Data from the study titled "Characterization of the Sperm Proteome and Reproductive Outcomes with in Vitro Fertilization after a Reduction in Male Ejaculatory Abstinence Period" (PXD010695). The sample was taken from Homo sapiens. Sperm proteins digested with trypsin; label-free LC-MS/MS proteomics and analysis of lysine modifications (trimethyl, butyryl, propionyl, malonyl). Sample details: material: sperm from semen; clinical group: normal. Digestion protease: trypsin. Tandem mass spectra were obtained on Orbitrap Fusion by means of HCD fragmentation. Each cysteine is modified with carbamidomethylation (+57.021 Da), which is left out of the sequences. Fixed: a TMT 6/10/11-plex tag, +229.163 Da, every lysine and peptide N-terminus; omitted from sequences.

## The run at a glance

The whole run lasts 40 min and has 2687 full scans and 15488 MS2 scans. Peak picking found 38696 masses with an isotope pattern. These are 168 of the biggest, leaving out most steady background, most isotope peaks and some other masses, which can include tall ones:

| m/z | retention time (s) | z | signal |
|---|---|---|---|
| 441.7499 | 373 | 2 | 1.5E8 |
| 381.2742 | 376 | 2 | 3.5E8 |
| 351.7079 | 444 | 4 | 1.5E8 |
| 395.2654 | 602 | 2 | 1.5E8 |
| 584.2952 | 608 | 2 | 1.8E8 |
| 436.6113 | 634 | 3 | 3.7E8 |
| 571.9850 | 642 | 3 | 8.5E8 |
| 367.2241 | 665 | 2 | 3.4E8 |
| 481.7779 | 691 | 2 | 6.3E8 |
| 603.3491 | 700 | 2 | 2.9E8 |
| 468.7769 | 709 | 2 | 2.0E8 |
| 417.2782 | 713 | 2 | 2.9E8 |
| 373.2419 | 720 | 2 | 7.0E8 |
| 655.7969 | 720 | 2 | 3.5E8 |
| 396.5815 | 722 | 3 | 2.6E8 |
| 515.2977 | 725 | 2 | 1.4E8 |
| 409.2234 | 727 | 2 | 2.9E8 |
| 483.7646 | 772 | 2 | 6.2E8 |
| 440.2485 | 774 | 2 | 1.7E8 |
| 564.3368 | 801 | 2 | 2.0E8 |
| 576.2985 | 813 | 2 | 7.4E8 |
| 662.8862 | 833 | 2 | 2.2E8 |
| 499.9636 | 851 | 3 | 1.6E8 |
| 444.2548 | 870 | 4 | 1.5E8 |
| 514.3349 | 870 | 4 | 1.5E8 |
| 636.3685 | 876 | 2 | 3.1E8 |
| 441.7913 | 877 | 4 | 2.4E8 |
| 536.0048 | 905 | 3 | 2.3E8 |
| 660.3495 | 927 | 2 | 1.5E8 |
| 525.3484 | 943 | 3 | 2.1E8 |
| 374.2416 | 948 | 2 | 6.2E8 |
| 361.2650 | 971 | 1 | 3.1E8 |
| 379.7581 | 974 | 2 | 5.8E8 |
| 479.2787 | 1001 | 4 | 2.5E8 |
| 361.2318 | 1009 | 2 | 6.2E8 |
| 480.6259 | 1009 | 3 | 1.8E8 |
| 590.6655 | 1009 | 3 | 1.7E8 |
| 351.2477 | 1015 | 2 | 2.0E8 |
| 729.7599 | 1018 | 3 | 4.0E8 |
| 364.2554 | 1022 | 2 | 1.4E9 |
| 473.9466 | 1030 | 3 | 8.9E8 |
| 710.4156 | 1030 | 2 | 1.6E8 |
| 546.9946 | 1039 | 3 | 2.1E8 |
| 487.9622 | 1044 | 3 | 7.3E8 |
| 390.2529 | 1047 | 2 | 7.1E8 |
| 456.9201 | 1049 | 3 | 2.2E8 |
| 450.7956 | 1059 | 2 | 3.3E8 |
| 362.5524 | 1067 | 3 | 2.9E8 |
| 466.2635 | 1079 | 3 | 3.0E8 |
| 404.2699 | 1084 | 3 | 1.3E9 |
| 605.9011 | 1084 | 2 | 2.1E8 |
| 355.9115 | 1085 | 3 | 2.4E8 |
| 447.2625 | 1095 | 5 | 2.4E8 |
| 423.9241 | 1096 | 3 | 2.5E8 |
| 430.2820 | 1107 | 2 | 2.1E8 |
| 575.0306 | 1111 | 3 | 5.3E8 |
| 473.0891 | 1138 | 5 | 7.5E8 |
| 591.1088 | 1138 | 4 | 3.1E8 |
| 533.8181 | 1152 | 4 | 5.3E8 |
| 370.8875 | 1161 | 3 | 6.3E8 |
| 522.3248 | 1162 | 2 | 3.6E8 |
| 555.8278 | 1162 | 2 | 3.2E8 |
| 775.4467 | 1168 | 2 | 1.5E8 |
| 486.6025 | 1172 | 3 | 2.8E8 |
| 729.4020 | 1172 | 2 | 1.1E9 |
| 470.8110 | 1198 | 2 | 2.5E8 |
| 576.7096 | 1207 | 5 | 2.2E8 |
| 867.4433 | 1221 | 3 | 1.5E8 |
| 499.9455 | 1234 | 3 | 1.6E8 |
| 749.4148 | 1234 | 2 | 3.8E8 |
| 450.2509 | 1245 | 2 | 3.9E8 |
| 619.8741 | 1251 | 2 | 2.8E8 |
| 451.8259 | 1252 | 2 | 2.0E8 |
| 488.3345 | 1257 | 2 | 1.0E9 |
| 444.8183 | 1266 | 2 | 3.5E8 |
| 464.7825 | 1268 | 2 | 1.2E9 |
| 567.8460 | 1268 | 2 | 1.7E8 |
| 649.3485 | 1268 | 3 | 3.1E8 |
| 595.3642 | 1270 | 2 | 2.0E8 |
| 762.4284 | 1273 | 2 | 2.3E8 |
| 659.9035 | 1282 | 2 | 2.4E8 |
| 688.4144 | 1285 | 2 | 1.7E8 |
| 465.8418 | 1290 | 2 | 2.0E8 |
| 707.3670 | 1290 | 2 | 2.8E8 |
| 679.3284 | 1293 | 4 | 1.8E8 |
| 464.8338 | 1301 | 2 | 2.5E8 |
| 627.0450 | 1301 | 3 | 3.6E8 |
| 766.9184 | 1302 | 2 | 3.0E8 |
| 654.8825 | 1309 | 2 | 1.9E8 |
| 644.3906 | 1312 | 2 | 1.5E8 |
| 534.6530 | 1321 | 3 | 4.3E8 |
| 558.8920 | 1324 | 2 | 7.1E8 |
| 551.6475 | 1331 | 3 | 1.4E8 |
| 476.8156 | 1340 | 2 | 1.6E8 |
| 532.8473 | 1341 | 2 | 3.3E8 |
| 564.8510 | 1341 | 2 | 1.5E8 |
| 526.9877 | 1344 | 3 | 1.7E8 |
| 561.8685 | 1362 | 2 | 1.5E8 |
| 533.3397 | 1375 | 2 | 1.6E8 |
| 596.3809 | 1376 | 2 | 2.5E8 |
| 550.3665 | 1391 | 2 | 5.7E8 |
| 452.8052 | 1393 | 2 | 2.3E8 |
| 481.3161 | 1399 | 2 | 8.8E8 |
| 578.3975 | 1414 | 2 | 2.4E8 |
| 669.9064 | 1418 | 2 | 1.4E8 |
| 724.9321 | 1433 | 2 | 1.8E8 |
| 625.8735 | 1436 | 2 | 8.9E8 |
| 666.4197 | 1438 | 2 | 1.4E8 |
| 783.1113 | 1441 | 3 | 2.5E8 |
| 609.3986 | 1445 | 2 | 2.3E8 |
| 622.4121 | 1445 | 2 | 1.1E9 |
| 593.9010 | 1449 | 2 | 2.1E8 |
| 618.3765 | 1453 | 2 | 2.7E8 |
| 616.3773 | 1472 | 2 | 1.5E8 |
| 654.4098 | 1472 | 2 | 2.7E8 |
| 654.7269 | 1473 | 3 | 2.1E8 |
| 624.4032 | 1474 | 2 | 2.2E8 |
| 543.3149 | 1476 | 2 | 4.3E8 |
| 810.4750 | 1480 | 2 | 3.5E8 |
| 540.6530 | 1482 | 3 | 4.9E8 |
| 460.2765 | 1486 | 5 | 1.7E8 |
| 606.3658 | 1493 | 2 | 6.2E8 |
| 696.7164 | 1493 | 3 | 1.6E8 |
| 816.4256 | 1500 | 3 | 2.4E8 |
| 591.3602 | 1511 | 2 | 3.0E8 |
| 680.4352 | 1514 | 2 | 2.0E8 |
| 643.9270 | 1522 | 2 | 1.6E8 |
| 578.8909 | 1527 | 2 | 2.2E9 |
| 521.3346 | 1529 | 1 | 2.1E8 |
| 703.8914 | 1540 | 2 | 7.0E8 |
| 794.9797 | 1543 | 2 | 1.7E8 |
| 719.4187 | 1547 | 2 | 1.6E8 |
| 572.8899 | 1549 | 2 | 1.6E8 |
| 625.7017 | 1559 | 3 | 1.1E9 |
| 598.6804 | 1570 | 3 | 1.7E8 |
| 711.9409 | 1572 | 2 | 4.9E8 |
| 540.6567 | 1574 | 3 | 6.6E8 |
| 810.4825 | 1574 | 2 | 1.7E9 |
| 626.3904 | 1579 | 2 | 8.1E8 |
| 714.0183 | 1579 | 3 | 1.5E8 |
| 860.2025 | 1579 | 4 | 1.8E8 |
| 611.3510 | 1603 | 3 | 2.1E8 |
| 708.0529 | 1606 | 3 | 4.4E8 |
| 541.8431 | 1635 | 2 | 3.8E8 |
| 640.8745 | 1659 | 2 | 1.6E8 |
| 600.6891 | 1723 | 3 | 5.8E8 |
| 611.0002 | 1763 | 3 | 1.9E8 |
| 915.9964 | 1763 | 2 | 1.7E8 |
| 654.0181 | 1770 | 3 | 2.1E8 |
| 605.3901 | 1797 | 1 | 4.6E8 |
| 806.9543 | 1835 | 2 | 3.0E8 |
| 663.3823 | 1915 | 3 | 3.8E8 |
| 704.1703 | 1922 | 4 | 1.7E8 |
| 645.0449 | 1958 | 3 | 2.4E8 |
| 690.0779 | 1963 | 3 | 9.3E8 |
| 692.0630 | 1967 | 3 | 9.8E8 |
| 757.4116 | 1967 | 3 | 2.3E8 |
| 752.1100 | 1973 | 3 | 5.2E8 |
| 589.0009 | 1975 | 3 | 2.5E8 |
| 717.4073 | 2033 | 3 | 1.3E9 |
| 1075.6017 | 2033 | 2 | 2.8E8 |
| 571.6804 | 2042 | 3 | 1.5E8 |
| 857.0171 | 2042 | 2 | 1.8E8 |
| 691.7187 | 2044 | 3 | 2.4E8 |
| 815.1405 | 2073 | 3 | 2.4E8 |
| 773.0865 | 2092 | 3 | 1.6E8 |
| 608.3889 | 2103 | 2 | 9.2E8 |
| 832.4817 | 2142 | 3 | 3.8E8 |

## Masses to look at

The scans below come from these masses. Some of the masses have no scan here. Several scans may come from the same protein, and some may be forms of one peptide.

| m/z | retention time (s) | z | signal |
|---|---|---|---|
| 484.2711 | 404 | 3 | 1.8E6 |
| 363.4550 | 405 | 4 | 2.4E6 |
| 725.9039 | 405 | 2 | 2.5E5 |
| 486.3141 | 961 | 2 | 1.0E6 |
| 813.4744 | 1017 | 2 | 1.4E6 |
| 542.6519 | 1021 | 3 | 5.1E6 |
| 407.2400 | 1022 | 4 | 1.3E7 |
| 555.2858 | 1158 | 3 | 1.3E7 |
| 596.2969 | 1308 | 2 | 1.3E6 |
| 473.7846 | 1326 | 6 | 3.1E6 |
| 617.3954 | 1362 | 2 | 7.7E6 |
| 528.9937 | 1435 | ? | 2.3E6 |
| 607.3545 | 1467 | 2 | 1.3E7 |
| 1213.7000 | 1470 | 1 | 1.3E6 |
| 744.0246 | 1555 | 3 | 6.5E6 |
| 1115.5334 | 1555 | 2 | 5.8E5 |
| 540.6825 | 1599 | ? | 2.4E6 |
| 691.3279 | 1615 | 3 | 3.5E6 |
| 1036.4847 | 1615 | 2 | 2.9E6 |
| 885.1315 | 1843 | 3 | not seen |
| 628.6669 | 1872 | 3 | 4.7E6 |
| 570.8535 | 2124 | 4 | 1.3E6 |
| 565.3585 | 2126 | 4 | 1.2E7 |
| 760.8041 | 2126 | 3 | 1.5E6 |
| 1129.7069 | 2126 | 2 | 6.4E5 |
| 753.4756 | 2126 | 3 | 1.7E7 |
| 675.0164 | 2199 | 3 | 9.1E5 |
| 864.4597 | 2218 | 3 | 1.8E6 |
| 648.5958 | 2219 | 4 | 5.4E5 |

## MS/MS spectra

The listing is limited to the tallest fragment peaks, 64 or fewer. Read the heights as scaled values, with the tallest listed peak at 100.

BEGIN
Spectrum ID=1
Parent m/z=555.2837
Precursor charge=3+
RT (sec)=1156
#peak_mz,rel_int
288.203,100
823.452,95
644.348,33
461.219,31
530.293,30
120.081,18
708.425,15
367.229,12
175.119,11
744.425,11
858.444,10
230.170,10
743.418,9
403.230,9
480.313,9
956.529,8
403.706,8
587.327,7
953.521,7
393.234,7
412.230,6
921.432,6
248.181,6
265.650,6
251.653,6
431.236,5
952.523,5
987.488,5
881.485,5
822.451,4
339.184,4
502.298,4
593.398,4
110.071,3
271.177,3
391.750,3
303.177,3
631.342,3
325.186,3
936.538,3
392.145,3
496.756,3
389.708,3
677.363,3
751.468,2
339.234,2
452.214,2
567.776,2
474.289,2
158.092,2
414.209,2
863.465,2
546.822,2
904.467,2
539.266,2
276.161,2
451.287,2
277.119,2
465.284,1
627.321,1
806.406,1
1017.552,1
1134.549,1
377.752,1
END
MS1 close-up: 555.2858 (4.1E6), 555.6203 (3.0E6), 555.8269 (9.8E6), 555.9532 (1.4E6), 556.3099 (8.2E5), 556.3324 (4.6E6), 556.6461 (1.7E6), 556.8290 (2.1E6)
Call: YHFEDVGGVQGAR
Conf.: secure, 99%
Other possibilities: none
Assignments: y(7) (644.348), b(5)++ (461.219), b(2) (530.293), imm. F (120.081), y(1) (175.119), y(9) (858.444), whole tag (230.170), y(8) (743.418), b(4)++ (403.706), y(6) (587.327), b(1) (393.234), b(5) (921.432), b(2)++ (265.650), y(4) (431.236), y(10) (987.488), b(3)++ (339.184), a(2) (502.298), imm. H (110.071), y(3) (303.177), internal FED (392.145), b(3) (677.363), b(5)-H2O++ (452.214), b(8)++ (567.776), y(1)-NH3 (158.092), y(4)-NH3 (414.209), b(7)++ (539.266), y(7)-NH3 (627.321), b(4) (806.406), b(8) (1134.549)
Further peaks fit a co-eluting peptide: HILDDIR (2+), giving y(2) (288.203), y(3) (403.230), b(2) (480.313), b(3) (593.398), y(5) (631.342), b(4) (708.425), y(6) (744.425), b(5) (823.452), b(6) (936.538)

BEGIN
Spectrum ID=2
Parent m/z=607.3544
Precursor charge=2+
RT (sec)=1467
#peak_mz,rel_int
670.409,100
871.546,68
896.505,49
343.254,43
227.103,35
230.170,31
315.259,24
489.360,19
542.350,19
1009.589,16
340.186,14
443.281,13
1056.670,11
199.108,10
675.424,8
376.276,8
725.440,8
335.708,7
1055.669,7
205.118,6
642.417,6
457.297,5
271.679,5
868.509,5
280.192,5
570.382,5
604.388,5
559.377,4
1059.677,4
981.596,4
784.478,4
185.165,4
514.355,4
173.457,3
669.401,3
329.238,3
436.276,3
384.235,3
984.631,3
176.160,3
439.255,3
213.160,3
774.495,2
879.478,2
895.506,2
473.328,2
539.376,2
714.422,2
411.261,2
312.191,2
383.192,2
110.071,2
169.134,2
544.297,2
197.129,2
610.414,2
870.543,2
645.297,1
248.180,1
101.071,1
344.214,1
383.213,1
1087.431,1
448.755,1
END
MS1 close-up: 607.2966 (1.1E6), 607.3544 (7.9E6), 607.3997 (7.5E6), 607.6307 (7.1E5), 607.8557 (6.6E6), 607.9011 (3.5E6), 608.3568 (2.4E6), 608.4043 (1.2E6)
Call: VNVQPELVS
Conf.: secure, 99%
Other possibilities: none
Assignments: b(4) (670.409), b(6) (896.505), whole tag (230.170), b(3) (542.350), b(7) (1009.589), internal PEL (340.186), b(2) (443.281), y(2) (205.118), a(4) (642.417), a(6) (868.509), a(7) (981.596), a(3) (514.355), b(1) (329.238), internal PELV (439.255), b(6)-NH3 (879.478), y(5) (544.297), imm. Q (101.071)

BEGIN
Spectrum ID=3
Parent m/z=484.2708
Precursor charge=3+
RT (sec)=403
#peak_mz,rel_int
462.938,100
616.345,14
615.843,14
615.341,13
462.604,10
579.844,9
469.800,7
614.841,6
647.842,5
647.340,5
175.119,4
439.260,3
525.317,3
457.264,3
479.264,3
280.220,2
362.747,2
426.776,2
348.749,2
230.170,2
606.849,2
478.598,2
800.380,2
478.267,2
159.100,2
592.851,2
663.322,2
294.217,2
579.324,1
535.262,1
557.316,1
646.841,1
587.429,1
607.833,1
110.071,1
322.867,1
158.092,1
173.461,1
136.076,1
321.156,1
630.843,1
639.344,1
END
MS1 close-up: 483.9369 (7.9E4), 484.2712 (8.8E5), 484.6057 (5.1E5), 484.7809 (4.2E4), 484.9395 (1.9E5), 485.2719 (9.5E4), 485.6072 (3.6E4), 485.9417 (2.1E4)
Call: KHQNM(+15.99)YR
Conf.: probable, 90%
Other possibilities: none
Assignments: precursor-CH4SO+++ (462.938), y(1) (175.119), b(2)++ (362.747), b(3)++ (426.776), whole tag (230.170), precursor-NH3+++ (478.598), y(6)-CH4SO (800.380), precursor-H2O+++ (478.267), y(5)-CH4SO (663.322), b(1)++ (294.217), y(4)-CH4SO (535.262), b(5)++ (557.316), b(1) (587.429), imm. H (110.071), y(1)-NH3 (158.092), imm. Y (136.076), y(2)-NH3 (321.156)

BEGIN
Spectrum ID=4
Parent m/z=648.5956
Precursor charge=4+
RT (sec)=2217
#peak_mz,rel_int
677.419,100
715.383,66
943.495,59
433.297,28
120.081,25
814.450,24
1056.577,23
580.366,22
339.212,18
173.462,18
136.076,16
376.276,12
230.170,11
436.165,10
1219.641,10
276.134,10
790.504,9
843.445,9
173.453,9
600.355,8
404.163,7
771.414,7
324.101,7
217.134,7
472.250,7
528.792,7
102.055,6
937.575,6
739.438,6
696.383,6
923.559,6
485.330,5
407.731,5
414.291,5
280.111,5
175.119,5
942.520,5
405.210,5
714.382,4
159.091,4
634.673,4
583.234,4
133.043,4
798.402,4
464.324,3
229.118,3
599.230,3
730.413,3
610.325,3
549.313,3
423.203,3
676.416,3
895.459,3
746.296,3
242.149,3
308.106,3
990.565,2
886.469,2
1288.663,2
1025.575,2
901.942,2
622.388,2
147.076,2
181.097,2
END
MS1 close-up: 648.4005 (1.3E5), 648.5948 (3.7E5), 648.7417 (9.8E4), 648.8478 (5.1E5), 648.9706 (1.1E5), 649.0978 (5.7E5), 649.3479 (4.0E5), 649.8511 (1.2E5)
Call: ALADDVELYCFQFLPFGK
Conf.: secure, 99%
Other possibilities: none
Assignments: y(4) (677.419), b(5) (715.383), b(7) (943.495), y(2) (433.297), imm. F (120.081), b(6) (814.450), b(8) (1056.577), y(3) (580.366), y(4)++ (339.212), imm. Y (136.076), y(1) (376.276), whole tag (230.170), internal CFQ (436.165), b(9) (1219.641), internal FQ (276.134), y(5) (790.504), b(4) (600.355), internal YC (324.101), imm. E (102.055), y(6) (937.575), b(3) (485.330), b(2) (414.291), internal CF-CO (280.111), internal CFQF (583.234), imm. C(cam) (133.043), internal VE (229.118), internal YCFQ (599.230), internal FQF (423.203), internal CF (308.106)

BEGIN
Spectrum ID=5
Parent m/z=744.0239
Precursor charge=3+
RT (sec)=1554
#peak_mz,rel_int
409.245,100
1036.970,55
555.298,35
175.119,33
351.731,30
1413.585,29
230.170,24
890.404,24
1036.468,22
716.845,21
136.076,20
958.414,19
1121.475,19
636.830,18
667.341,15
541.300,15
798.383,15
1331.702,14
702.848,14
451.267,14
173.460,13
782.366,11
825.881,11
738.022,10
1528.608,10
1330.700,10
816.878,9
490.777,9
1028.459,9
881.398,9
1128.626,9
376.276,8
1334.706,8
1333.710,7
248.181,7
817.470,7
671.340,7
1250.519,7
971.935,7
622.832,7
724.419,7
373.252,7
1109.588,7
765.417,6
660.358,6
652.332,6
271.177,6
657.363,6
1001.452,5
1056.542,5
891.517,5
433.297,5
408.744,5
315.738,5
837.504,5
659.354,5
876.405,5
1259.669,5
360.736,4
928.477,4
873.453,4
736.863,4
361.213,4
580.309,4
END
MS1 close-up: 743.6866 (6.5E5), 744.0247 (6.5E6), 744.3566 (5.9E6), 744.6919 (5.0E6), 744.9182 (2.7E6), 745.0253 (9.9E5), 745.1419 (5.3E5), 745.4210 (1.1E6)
Call: KDDYEYCMSEYLR
Conf.: secure, 99%
Other possibilities: none
Assignments: b(3)++ (409.245), b(5)++ (555.298), y(1) (175.119), b(2)++ (351.731), y(10) (1413.585), whole tag (230.170), b(10)++ (890.404), b(7)++ (716.845), imm. Y (136.076), y(7) (958.414), y(8) (1121.475), b(6)++ (636.830), y(5) (667.341), y(6) (798.383), y(3) (451.267), b(8)++ (782.366), b(9)++ (825.881), precursor-H2O+++ (738.022), y(11) (1528.608), b(9)-H2O++ (816.878), b(4)++ (490.777), b(10)-H2O++ (881.398), y(9) (1250.519), b(11)++ (971.935), b(5) (1109.588), y(2)-NH3 (271.177), y(4) (580.309)

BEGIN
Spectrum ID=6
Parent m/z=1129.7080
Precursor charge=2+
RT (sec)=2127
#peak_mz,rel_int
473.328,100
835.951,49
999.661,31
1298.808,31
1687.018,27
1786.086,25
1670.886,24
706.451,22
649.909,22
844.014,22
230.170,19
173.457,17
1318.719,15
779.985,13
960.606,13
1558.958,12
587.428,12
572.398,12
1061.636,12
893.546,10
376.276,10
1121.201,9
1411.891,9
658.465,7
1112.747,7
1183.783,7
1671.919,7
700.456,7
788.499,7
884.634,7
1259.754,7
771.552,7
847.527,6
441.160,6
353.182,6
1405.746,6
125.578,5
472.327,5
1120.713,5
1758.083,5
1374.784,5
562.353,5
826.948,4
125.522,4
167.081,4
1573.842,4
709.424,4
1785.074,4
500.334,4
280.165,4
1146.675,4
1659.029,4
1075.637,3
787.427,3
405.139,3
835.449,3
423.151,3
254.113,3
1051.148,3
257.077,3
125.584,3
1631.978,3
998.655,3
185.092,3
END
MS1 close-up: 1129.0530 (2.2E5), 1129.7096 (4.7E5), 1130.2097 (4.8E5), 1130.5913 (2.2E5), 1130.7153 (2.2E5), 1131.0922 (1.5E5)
Call: KALLDIADLFQVPK
Conf.: secure, 99%
Other possibilities: none
Assignments: y(2) (473.328), b(5) (999.661), b(8) (1298.808), b(11) (1687.018), b(12) (1786.086), b(9)++ (706.451), b(8)++ (649.909), b(11)++ (844.014), whole tag (230.170), b(10)++ (779.985), y(6) (960.606), b(10) (1558.958), b(1) (587.428), y(3) (572.398), b(12)++ (893.546), y(1) (376.276), precursor-NH3++ (1121.201), b(9) (1411.891), b(2) (658.465), b(6) (1112.747), b(7) (1183.783), y(4) (700.456), b(4) (884.634), y(9) (1259.754), b(3) (771.552), y(5) (847.527), precursor-H2O++ (1120.713), a(12) (1758.083), y(10) (1374.784), y(8) (1146.675), a(11) (1659.029), y(7) (1075.637)

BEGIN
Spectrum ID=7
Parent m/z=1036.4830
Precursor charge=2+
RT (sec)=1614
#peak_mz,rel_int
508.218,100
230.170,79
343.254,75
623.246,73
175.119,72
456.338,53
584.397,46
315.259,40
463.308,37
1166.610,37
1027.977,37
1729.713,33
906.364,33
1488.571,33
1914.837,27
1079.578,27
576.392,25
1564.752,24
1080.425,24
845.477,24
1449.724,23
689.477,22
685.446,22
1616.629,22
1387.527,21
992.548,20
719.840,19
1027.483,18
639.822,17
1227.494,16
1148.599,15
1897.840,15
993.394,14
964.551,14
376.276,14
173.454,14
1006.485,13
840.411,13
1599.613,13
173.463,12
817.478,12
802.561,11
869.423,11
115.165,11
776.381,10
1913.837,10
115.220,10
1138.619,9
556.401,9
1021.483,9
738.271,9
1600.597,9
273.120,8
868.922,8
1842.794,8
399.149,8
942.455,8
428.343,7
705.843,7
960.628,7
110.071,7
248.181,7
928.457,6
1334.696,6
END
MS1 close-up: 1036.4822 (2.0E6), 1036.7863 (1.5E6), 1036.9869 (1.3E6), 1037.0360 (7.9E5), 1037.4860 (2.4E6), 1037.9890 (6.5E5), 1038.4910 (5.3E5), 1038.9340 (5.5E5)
Call: LLQTCFSSPADDSMDR
Conf.: secure, 99%
Other possibilities: none
Assignments: y(4) (508.218), whole tag (230.170), b(1) (343.254), y(5) (623.246), y(1) (175.119), b(2) (456.338), b(3) (584.397), a(1) (315.259), b(8) (1166.610), precursor-NH3++ (1027.977), y(15) (1729.713), y(8) (906.364), y(13) (1488.571), b(7) (1079.578), b(12) (1564.752), y(10) (1080.425), b(5) (845.477), b(11) (1449.724), b(4) (685.446), y(14) (1616.629), y(12) (1387.527), b(6) (992.548), precursor-H2O++ (1027.483), y(11) (1227.494), b(8)-H2O (1148.599), b(15) (1897.840), y(9) (993.394), a(6) (964.551), y(14)-NH3 (1599.613), a(5) (817.478), a(8) (1138.619), a(3) (556.401), y(6) (738.271), y(2)-NH3 (273.120), internal PADD (399.149), a(2) (428.343), b(10) (1334.696)

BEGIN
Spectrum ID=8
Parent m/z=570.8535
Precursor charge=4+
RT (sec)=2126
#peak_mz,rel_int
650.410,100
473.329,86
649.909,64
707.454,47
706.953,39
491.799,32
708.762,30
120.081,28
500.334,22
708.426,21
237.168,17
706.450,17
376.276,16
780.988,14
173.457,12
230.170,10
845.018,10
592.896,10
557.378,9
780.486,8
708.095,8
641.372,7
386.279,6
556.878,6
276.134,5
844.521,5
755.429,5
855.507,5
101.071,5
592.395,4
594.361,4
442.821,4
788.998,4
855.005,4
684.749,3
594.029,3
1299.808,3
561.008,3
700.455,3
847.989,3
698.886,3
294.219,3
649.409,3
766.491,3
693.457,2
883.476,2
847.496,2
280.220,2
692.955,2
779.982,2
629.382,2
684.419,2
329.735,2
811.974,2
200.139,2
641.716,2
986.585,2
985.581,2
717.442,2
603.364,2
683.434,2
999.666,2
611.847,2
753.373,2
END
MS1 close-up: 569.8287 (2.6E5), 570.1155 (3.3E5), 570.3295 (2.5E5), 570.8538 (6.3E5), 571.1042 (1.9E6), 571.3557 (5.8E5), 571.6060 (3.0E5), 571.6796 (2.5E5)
Call: not identified

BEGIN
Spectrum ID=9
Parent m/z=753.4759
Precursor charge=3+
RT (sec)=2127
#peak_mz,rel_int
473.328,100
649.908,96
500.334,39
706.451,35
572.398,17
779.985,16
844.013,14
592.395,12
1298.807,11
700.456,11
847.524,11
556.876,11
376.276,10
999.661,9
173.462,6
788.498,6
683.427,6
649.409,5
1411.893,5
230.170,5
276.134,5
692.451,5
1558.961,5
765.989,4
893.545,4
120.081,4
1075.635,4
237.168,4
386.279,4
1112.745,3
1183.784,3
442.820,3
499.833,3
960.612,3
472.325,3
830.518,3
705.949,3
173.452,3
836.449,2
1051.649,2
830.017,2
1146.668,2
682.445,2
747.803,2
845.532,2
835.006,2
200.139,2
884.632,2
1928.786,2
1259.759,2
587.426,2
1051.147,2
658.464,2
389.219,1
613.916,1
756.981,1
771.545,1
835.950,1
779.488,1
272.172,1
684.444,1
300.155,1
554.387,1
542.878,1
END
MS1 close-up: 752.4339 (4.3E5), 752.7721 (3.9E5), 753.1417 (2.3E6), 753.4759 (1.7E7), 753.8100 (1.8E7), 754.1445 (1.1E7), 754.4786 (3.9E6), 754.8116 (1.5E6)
The same neutral mass as scan 6, in a different charge state and at about the same time. The peaks in common include scan 6's y(2), y(3), y(4), y(5), y(6), y(7), y(8) and y(9).
Call: KALLDIADLFQVPK
Conf.: secure, 99%
Other possibilities: none
Assignments: y(2) (473.328), b(8)++ (649.908), b(5)++ (500.334), b(9)++ (706.451), y(3) (572.398), b(10)++ (779.985), b(11)++ (844.013), b(7)++ (592.395), b(8) (1298.807), y(4) (700.456), y(5) (847.524), b(6)++ (556.876), y(1) (376.276), b(5) (999.661), y(4)-NH3 (683.427), b(9) (1411.893), whole tag (230.170), internal FQ (276.134), b(10) (1558.961), b(12)++ (893.545), imm. F (120.081), y(7) (1075.635), y(2)++ (237.168), b(3)++ (386.279), b(6) (1112.745), b(7) (1183.784), b(4)++ (442.820), y(6) (960.612), y(8) (1146.668), y(4)-H2O (682.445), precursor-NH3+++ (747.803), b(11)-H2O++ (835.006), b(4) (884.632), y(9) (1259.759), b(1) (587.426), b(2) (658.464), internal LFQ (389.219), b(3) (771.545), internal DIA (300.155), y(3)-H2O (554.387)

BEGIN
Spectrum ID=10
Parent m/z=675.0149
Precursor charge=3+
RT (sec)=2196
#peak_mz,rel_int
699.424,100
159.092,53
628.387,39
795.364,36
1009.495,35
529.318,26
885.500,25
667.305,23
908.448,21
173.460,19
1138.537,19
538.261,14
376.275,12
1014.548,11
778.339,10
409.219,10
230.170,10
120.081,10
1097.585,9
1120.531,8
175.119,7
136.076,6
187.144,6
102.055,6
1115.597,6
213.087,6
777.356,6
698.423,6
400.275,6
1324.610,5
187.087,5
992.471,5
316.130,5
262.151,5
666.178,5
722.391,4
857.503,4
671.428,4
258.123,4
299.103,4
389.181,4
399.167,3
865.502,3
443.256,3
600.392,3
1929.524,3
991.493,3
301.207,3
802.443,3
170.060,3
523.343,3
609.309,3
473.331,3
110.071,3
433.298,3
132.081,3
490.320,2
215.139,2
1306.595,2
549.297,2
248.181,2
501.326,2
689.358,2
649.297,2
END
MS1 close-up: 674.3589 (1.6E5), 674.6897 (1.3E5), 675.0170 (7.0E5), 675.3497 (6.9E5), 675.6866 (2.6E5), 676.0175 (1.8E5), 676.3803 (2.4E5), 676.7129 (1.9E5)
Call: AVEVAWETLQEEFSR
Conf.: secure, 99%
Other possibilities: none
Assignments: b(5) (699.424), imm. W (159.092), b(4) (628.387), y(6) (795.364), y(8) (1009.495), b(3) (529.318), b(6) (885.500), y(5) (667.305), y(7) (908.448), y(9) (1138.537), y(4) (538.261), b(7) (1014.548), y(6)-NH3 (778.339), y(3) (409.219), whole tag (230.170), imm. F (120.081), b(8)-H2O (1097.585), y(9)-H2O (1120.531), y(1) (175.119), internal TL-CO (187.144), imm. E (102.055), b(8) (1115.597), y(6)-H2O (777.356), b(2) (400.275), y(10) (1324.610), y(8)-NH3 (992.471), internal WE (316.130), y(2) (262.151), a(6) (857.503), a(5) (671.428), internal AW (258.123), y(6)-H2O++ (389.181), a(4) (600.392), y(8)-H2O (991.493), b(1) (301.207), internal TL (215.139), y(10)-H2O (1306.595), a(3) (501.326), y(5)-H2O (649.297)

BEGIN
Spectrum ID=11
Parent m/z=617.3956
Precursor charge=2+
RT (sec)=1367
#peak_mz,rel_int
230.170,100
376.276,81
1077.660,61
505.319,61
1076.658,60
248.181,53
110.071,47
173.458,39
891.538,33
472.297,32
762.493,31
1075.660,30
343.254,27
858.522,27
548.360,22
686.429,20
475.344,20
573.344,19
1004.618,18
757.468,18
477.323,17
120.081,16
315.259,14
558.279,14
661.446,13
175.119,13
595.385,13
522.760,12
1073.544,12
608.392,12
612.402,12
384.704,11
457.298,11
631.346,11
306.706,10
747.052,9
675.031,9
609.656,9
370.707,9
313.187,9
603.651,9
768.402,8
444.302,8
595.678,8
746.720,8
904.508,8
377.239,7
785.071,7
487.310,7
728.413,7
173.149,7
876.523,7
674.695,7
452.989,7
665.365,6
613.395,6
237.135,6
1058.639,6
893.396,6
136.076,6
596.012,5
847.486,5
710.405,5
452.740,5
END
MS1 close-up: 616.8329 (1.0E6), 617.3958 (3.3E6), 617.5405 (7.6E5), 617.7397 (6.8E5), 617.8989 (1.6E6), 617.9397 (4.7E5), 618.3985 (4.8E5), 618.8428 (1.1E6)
Call: LETLATK
Conf.: secure, 99%
Other possibilities: none
Assignments: whole tag (230.170), y(1) (376.276), y(6) (891.538), b(2) (472.297), y(5) (762.493), b(1) (343.254), b(6) (858.522), y(3) (548.360), b(4) (686.429), b(3) (573.344), b(5) (757.468), y(2) (477.323), a(1) (315.259), y(4) (661.446), precursor-H2O++ (608.392), a(2) (444.302)

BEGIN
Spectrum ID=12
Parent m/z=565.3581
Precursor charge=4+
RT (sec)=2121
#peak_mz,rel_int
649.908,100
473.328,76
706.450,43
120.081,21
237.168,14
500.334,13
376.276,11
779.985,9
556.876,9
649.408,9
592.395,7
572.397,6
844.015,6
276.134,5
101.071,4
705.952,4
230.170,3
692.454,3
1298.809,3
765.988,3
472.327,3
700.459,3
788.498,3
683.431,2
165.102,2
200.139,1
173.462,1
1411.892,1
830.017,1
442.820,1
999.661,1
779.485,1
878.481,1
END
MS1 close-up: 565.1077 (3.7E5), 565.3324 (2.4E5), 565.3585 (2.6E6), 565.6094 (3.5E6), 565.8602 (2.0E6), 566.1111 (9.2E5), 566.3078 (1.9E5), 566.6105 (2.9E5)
The same neutral mass as scan 6, in a different charge state and at about the same time. Recurring here: that scan's b(9), b(9)++, b(10)++, b(11)++, y(1), y(2), y(3) and y(4).
Call: KALLDIADLFQVPK
Conf.: secure, 99%
Other possibilities: none
Assignments: b(8)++ (649.908), y(2) (473.328), b(9)++ (706.450), imm. F (120.081), y(2)++ (237.168), b(5)++ (500.334), y(1) (376.276), b(10)++ (779.985), b(6)++ (556.876), b(7)++ (592.395), y(3) (572.397), b(11)++ (844.015), internal FQ (276.134), imm. Q (101.071), whole tag (230.170), b(8) (1298.809), y(4) (700.459), y(4)-NH3 (683.431), b(9) (1411.892), b(4)++ (442.820), b(5) (999.661)

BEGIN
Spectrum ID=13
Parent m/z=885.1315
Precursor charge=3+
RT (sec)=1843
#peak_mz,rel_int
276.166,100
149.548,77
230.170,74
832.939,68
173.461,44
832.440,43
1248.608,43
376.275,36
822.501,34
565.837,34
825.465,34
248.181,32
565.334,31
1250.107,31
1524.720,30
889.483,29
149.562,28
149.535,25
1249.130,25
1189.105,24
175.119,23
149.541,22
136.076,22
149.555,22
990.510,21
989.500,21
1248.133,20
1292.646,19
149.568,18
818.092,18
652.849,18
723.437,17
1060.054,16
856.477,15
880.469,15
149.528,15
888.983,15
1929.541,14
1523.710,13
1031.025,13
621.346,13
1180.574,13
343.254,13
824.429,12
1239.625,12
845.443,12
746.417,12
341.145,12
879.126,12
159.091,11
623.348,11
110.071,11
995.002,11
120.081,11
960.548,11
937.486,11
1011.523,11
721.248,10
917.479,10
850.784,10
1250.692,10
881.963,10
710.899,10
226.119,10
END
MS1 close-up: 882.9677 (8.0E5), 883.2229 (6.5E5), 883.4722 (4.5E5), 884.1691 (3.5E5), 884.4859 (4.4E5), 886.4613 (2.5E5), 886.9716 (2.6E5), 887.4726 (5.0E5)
Call: GLQKEDGSFAGDIWGEIDTR selected as M+1
Conf.: favoured, 65%
Other possibilities: none
Assignments: y(2) (276.166), whole tag (230.170), b(12)++ isotope (832.939), b(12)++ (832.440), b(6)++ isotope (565.837), b(6)++ (565.334), y(14) isotope (1524.720), b(13)++ isotope (889.483), b(18)++ (1189.105), y(1) (175.119), y(8) isotope (990.510), y(8) (989.500), b(13)-NH3++ (880.469), b(13)++ (888.983), y(14) (1523.710), b(19)++ (1239.625), b(10)++ (746.417), precursor-NH3+++ (879.126), imm. W (159.091), imm. F (120.081), b(9)++ (710.899)

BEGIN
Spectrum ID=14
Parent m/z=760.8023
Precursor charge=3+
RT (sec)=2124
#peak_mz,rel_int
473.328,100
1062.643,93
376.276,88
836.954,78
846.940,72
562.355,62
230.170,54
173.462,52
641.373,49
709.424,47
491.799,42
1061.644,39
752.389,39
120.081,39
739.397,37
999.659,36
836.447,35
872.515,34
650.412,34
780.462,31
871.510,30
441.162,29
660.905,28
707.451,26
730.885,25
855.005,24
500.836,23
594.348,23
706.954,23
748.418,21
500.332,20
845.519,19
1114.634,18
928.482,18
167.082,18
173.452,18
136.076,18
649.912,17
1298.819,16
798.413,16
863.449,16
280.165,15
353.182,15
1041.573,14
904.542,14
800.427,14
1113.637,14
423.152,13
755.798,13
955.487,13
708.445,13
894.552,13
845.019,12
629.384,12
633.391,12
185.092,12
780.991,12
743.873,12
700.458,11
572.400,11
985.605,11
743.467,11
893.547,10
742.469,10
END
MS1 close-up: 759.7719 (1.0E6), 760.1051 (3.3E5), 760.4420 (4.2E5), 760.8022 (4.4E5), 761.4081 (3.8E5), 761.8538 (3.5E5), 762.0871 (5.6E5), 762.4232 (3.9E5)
Call: unknown

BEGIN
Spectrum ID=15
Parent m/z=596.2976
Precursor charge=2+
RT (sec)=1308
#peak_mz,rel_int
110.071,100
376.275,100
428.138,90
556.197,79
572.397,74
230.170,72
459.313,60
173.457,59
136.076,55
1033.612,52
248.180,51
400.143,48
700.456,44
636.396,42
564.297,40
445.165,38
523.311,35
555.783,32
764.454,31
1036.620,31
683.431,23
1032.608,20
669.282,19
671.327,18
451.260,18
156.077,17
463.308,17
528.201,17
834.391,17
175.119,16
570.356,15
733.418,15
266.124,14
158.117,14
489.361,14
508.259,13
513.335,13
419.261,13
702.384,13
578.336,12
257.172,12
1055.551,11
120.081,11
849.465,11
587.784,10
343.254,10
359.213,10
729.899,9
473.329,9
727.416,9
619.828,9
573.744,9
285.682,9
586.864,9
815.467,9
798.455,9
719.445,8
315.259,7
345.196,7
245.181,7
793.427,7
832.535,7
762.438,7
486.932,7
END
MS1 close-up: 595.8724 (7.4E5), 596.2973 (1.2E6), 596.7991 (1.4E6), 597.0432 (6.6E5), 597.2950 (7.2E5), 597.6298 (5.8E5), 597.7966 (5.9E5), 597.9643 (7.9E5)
Call: no peptide assigned

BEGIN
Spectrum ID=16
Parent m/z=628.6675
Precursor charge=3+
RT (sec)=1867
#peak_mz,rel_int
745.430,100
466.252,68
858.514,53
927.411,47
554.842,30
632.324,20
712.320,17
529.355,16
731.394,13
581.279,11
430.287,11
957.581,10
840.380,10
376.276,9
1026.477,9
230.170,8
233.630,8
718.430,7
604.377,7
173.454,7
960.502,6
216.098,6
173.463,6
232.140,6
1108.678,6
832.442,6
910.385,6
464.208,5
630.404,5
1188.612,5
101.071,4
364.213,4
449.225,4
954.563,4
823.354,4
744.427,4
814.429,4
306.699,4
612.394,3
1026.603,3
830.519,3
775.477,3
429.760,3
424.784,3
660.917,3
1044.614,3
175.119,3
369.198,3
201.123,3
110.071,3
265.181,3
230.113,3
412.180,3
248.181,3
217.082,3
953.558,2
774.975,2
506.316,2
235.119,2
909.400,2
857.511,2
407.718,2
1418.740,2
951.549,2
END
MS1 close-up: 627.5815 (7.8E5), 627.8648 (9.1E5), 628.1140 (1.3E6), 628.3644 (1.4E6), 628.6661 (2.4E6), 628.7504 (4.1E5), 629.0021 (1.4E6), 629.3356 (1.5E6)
Call: SIVTDLVSQMDPHGR
Conf.: secure, 99%
Other possibilities: none
Assignments: b(5) (745.430), y(4) (466.252), b(6) (858.514), y(8) (927.411), y(6) (712.320), b(3) (529.355), y(5) (581.279), b(2) (430.287), b(7) (957.581), y(7) (840.380), y(9) (1026.477), whole tag (230.170), y(4)++ (233.630), internal SQ (216.098), y(2) (232.140), y(8)-NH3 (910.385), y(8)++ (464.208), b(4) (630.404), imm. Q (101.071), y(4)-NH3 (449.225), y(7)-NH3 (823.354), b(4)-H2O (612.394), b(8)-H2O (1026.603), a(6) (830.519), b(8) (1044.614), y(1) (175.119), y(3) (369.198), internal VT (201.123), imm. H (110.071), y(7)-NH3++ (412.180), internal TD (217.082), internal PH (235.119), y(8)-H2O (909.400), b(11) (1418.740)
Further peaks fit a co-eluting peptide: TWDVTQLDIVPYKDK (4+), giving y(1) (376.276), b(3) (632.324), b(4) (731.394), b(5) (832.442), b(6) (960.502), y(5) (1108.678), b(8) (1188.612)

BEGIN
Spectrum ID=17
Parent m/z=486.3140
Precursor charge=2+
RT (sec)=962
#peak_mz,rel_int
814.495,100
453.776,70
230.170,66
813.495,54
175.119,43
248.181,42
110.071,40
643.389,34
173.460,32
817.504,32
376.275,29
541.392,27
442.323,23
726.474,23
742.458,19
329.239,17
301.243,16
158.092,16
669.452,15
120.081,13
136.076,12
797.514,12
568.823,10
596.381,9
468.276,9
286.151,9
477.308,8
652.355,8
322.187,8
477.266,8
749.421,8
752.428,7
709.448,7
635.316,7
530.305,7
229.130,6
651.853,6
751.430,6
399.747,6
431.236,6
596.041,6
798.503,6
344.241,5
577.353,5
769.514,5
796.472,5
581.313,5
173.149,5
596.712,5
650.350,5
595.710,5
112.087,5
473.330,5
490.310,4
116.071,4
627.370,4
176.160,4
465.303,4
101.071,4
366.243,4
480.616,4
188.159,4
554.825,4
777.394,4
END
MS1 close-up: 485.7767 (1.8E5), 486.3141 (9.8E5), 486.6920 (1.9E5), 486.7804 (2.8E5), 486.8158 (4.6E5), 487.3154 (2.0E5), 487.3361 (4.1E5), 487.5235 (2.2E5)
Call: VLVQGAR
Conf.: secure, 99%
Other possibilities: none
Assignments: whole tag (230.170), y(1) (175.119), y(6) (643.389), b(3) (541.392), b(2) (442.323), b(5) (726.474), b(1) (329.239), a(1) (301.243), y(1)-NH3 (158.092), b(4) (669.452), b(6) (797.514), y(3)-NH3 (286.151), precursor-H2O++ (477.308), b(5)-NH3 (709.448), y(5) (530.305), y(2)-NH3 (229.130), y(4) (431.236), a(6) (769.514), imm. R-NH3 (112.087), imm. Q (101.071)

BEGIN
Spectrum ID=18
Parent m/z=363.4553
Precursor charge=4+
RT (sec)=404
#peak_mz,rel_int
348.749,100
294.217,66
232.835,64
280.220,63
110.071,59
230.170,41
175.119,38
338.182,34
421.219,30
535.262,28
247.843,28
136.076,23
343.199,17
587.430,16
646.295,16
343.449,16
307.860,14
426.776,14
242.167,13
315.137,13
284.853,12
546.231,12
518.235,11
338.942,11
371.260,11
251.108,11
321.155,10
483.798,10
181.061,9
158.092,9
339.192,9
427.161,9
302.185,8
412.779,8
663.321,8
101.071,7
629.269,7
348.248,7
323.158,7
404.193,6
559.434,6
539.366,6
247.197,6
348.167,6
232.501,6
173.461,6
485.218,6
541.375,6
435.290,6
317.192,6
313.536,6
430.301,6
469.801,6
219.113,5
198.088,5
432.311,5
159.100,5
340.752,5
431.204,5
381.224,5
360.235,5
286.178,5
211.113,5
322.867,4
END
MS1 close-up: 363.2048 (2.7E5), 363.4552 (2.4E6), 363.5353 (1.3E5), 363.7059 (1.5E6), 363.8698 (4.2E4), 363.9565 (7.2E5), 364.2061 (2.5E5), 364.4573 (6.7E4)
Same neutral mass as scan 3, in a different charge state and at about the same time. Recurring here: scan 3's b(1), b(1)++, b(3)++ and y(1).
Call: KHQNM(+15.99)YR
Conf.: secure, 99%
Other possibilities: none
Assignments: b(1)++ (294.217), imm. H (110.071), whole tag (230.170), y(1) (175.119), y(2) (338.182), y(3)-CH4SO (421.219), y(4)-CH4SO (535.262), imm. Y (136.076), b(1) (587.430), b(3)++ (426.776), b(2)+++ (242.167), b(3)+++ (284.853), y(2)-NH3 (321.155), b(4)++ (483.798), y(1)-NH3 (158.092), y(5)-CH4SO (663.321), imm. Q (101.071), a(1) (559.434), y(3) (485.218), b(4)+++ (322.867)

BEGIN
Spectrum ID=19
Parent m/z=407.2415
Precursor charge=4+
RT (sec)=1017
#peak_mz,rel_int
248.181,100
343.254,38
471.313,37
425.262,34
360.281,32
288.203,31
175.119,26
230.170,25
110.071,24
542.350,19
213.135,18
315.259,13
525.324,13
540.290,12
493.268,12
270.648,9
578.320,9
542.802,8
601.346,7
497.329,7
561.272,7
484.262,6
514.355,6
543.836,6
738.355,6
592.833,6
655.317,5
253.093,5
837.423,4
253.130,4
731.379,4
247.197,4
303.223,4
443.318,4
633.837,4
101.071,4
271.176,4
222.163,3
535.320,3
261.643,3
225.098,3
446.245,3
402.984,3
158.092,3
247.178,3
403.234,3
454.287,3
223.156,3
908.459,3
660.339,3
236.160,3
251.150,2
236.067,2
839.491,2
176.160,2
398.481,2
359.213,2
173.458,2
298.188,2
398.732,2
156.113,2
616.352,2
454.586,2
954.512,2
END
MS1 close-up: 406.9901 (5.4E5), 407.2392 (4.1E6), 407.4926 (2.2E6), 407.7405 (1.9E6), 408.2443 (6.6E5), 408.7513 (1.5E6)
Call: RKPMDDHLR
Conf.: probable, 90%
Other possibilities: none
Assignments: y(3) (425.262), y(2) (288.203), y(1) (175.119), whole tag (230.170), imm. H (110.071), y(3)++ (213.135), y(4) (540.290), y(4)++ (270.648), b(6)++ (601.346), b(6)-NH3++ (592.833), y(5) (655.317), y(2)-NH3 (271.176), b(5)-NH3++ (535.320), y(4)-H2O++ (261.643), precursor-NH3++++ (402.984), y(1)-NH3 (158.092), precursor-NH3++++ isotope (403.234)

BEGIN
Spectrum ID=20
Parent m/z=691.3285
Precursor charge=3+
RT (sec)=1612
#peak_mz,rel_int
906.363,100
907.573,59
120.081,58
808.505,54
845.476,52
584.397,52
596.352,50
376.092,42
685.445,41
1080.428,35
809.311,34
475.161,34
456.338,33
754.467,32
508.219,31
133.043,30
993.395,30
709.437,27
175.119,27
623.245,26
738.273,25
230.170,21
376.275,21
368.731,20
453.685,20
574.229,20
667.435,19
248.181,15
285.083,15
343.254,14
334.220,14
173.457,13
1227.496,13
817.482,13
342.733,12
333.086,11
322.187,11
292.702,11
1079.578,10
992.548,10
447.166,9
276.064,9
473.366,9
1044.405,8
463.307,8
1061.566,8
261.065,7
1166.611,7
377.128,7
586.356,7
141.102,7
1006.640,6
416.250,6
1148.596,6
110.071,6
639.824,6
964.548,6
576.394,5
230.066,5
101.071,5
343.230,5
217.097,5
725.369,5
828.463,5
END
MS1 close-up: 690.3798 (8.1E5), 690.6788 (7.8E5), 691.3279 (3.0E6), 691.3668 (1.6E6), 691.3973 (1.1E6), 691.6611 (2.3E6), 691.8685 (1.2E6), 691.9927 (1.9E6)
Same neutral mass as scan 7, at another charge and at about the same time. The peaks in common include that scan's y(1), y(4), y(5), y(6), y(8), y(9), y(10) and y(11).
Call: LLQTCFSSPADDSMDR
Conf.: secure, 99%
Other possibilities: none
Assignments: y(8) (906.363), imm. F (120.081), b(5) (845.476), b(3) (584.397), b(4) (685.445), y(10) (1080.428), y(7) (809.311), b(2) (456.338), y(4) (508.219), imm. C(cam) (133.043), y(9) (993.395), y(1) (175.119), y(5) (623.245), y(6) (738.273), whole tag (230.170), y(8)++ (453.685), b(4)-H2O (667.435), b(1) (343.254), y(11) (1227.496), a(5) (817.482), b(7) (1079.578), b(6) (992.548), b(7)-H2O (1061.566), b(8) (1166.611), b(8)-H2O (1148.596), a(6) (964.548), imm. Q (101.071)

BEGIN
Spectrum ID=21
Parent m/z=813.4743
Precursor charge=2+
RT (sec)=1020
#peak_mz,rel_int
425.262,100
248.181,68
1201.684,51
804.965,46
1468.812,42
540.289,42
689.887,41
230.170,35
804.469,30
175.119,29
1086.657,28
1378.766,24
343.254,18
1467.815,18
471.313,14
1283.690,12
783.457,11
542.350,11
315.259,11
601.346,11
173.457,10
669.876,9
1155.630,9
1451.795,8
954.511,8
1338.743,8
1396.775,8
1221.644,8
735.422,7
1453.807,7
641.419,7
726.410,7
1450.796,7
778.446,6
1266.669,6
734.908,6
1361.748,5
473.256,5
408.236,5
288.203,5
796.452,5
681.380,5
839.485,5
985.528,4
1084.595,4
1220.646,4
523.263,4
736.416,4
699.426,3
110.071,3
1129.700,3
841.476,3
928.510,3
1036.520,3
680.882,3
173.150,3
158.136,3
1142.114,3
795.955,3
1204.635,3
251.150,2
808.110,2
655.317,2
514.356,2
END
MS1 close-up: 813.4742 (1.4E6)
The same neutral mass as scan 19, at another charge and at about the same time. Shared peaks include that scan's b(6)++, y(1), y(2), y(3), y(4) and y(5).
Call: RKPMDDHLR
Conf.: probable, 90%
Other possibilities: none
Assignments: y(3) (425.262), b(6) (1201.684), precursor-NH3++ (804.965), y(4) (540.289), whole tag (230.170), precursor-H2O++ (804.469), y(1) (175.119), b(5) (1086.657), b(6)++ (601.346), b(7)++ (669.876), b(8) (1451.795), b(7) (1338.743), b(8)++ (726.410), y(3)-NH3 (408.236), y(2) (288.203), y(4)-NH3 (523.263), imm. H (110.071), internal HL (251.150), y(5) (655.317)

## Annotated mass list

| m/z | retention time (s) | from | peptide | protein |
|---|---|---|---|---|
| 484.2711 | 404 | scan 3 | KHQNM(+15.99)YR | CPT1B |
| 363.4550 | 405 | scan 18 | KHQNM(+15.99)YR | CPT1B |
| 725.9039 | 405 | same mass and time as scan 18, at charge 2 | KHQNM(+15.99)YR | CPT1B |
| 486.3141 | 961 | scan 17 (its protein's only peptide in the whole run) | VLVQGAR | ITPKB (rests on one peptide) |
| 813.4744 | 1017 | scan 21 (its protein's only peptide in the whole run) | RKPMDDHLR | CEP20 (rests on one peptide) |
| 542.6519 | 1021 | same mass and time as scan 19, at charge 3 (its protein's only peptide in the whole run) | RKPMDDHLR | CEP20 (rests on one peptide) |
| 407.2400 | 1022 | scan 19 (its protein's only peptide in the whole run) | RKPMDDHLR | CEP20 (rests on one peptide) |
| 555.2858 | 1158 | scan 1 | YHFEDVGGVQGAR | RANGRF |
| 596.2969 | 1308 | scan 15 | unknown | - |
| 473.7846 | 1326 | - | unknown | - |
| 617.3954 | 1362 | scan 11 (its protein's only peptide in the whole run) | LETLATK | CFAP100 (rests on one peptide) |
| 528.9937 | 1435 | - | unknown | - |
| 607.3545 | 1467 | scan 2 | VNVQPELVS | RABGGTB |
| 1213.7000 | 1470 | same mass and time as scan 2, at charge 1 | VNVQPELVS | RABGGTB |
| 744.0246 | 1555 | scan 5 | KDDYEYCMSEYLR | RABGGTB |
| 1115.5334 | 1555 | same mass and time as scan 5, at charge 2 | KDDYEYCMSEYLR | RABGGTB |
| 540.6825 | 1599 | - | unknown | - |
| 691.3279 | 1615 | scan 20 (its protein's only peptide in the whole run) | LLQTCFSSPADDSMDR | HSPBP1 (rests on one peptide) |
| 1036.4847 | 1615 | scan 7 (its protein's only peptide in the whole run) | LLQTCFSSPADDSMDR | HSPBP1 (rests on one peptide) |
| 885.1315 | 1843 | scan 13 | GLQKEDGSFAGDIWGEIDTR selected as M+1 (uncertain) | RABGGTB, if the peptide is right |
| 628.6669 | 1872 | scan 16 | SIVTDLVSQMDPHGR | OPA1 |
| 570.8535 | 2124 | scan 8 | unknown | - |
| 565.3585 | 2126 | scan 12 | KALLDIADLFQVPK | CPT1B |
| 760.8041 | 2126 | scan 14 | unknown | - |
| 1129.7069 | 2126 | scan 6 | KALLDIADLFQVPK | CPT1B |
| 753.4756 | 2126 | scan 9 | KALLDIADLFQVPK | CPT1B |
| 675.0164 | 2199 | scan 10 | AVEVAWETLQEEFSR | OPA1 |
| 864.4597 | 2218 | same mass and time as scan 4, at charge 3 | ALADDVELYCFQFLPFGK | CPT1B |
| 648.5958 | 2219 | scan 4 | ALADDVELYCFQFLPFGK | CPT1B |

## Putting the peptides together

- Scans 2 and 5: 2 peptides of Geranylgeranyl transferase type-2 subunit beta (RABGGTB, P53611). These scans cover residues 34-46 and 323-331 of its 331 residues. Scan 13 may belong here too.
- Scans 3, 4, 6, 9, 12 and 18: 3 peptides of Carnitine O-palmitoyltransferase 1, muscle isoform (CPT1B, Q92523). These scans cover residues 539-556, 639-645 and 756-769 of its 772 residues.
- Scans 10 and 16: 2 peptides of Dynamin-like GTPase OPA1, mitochondrial (OPA1, O60313). These scans cover residues 446-460 and 669-683 of its 960 residues.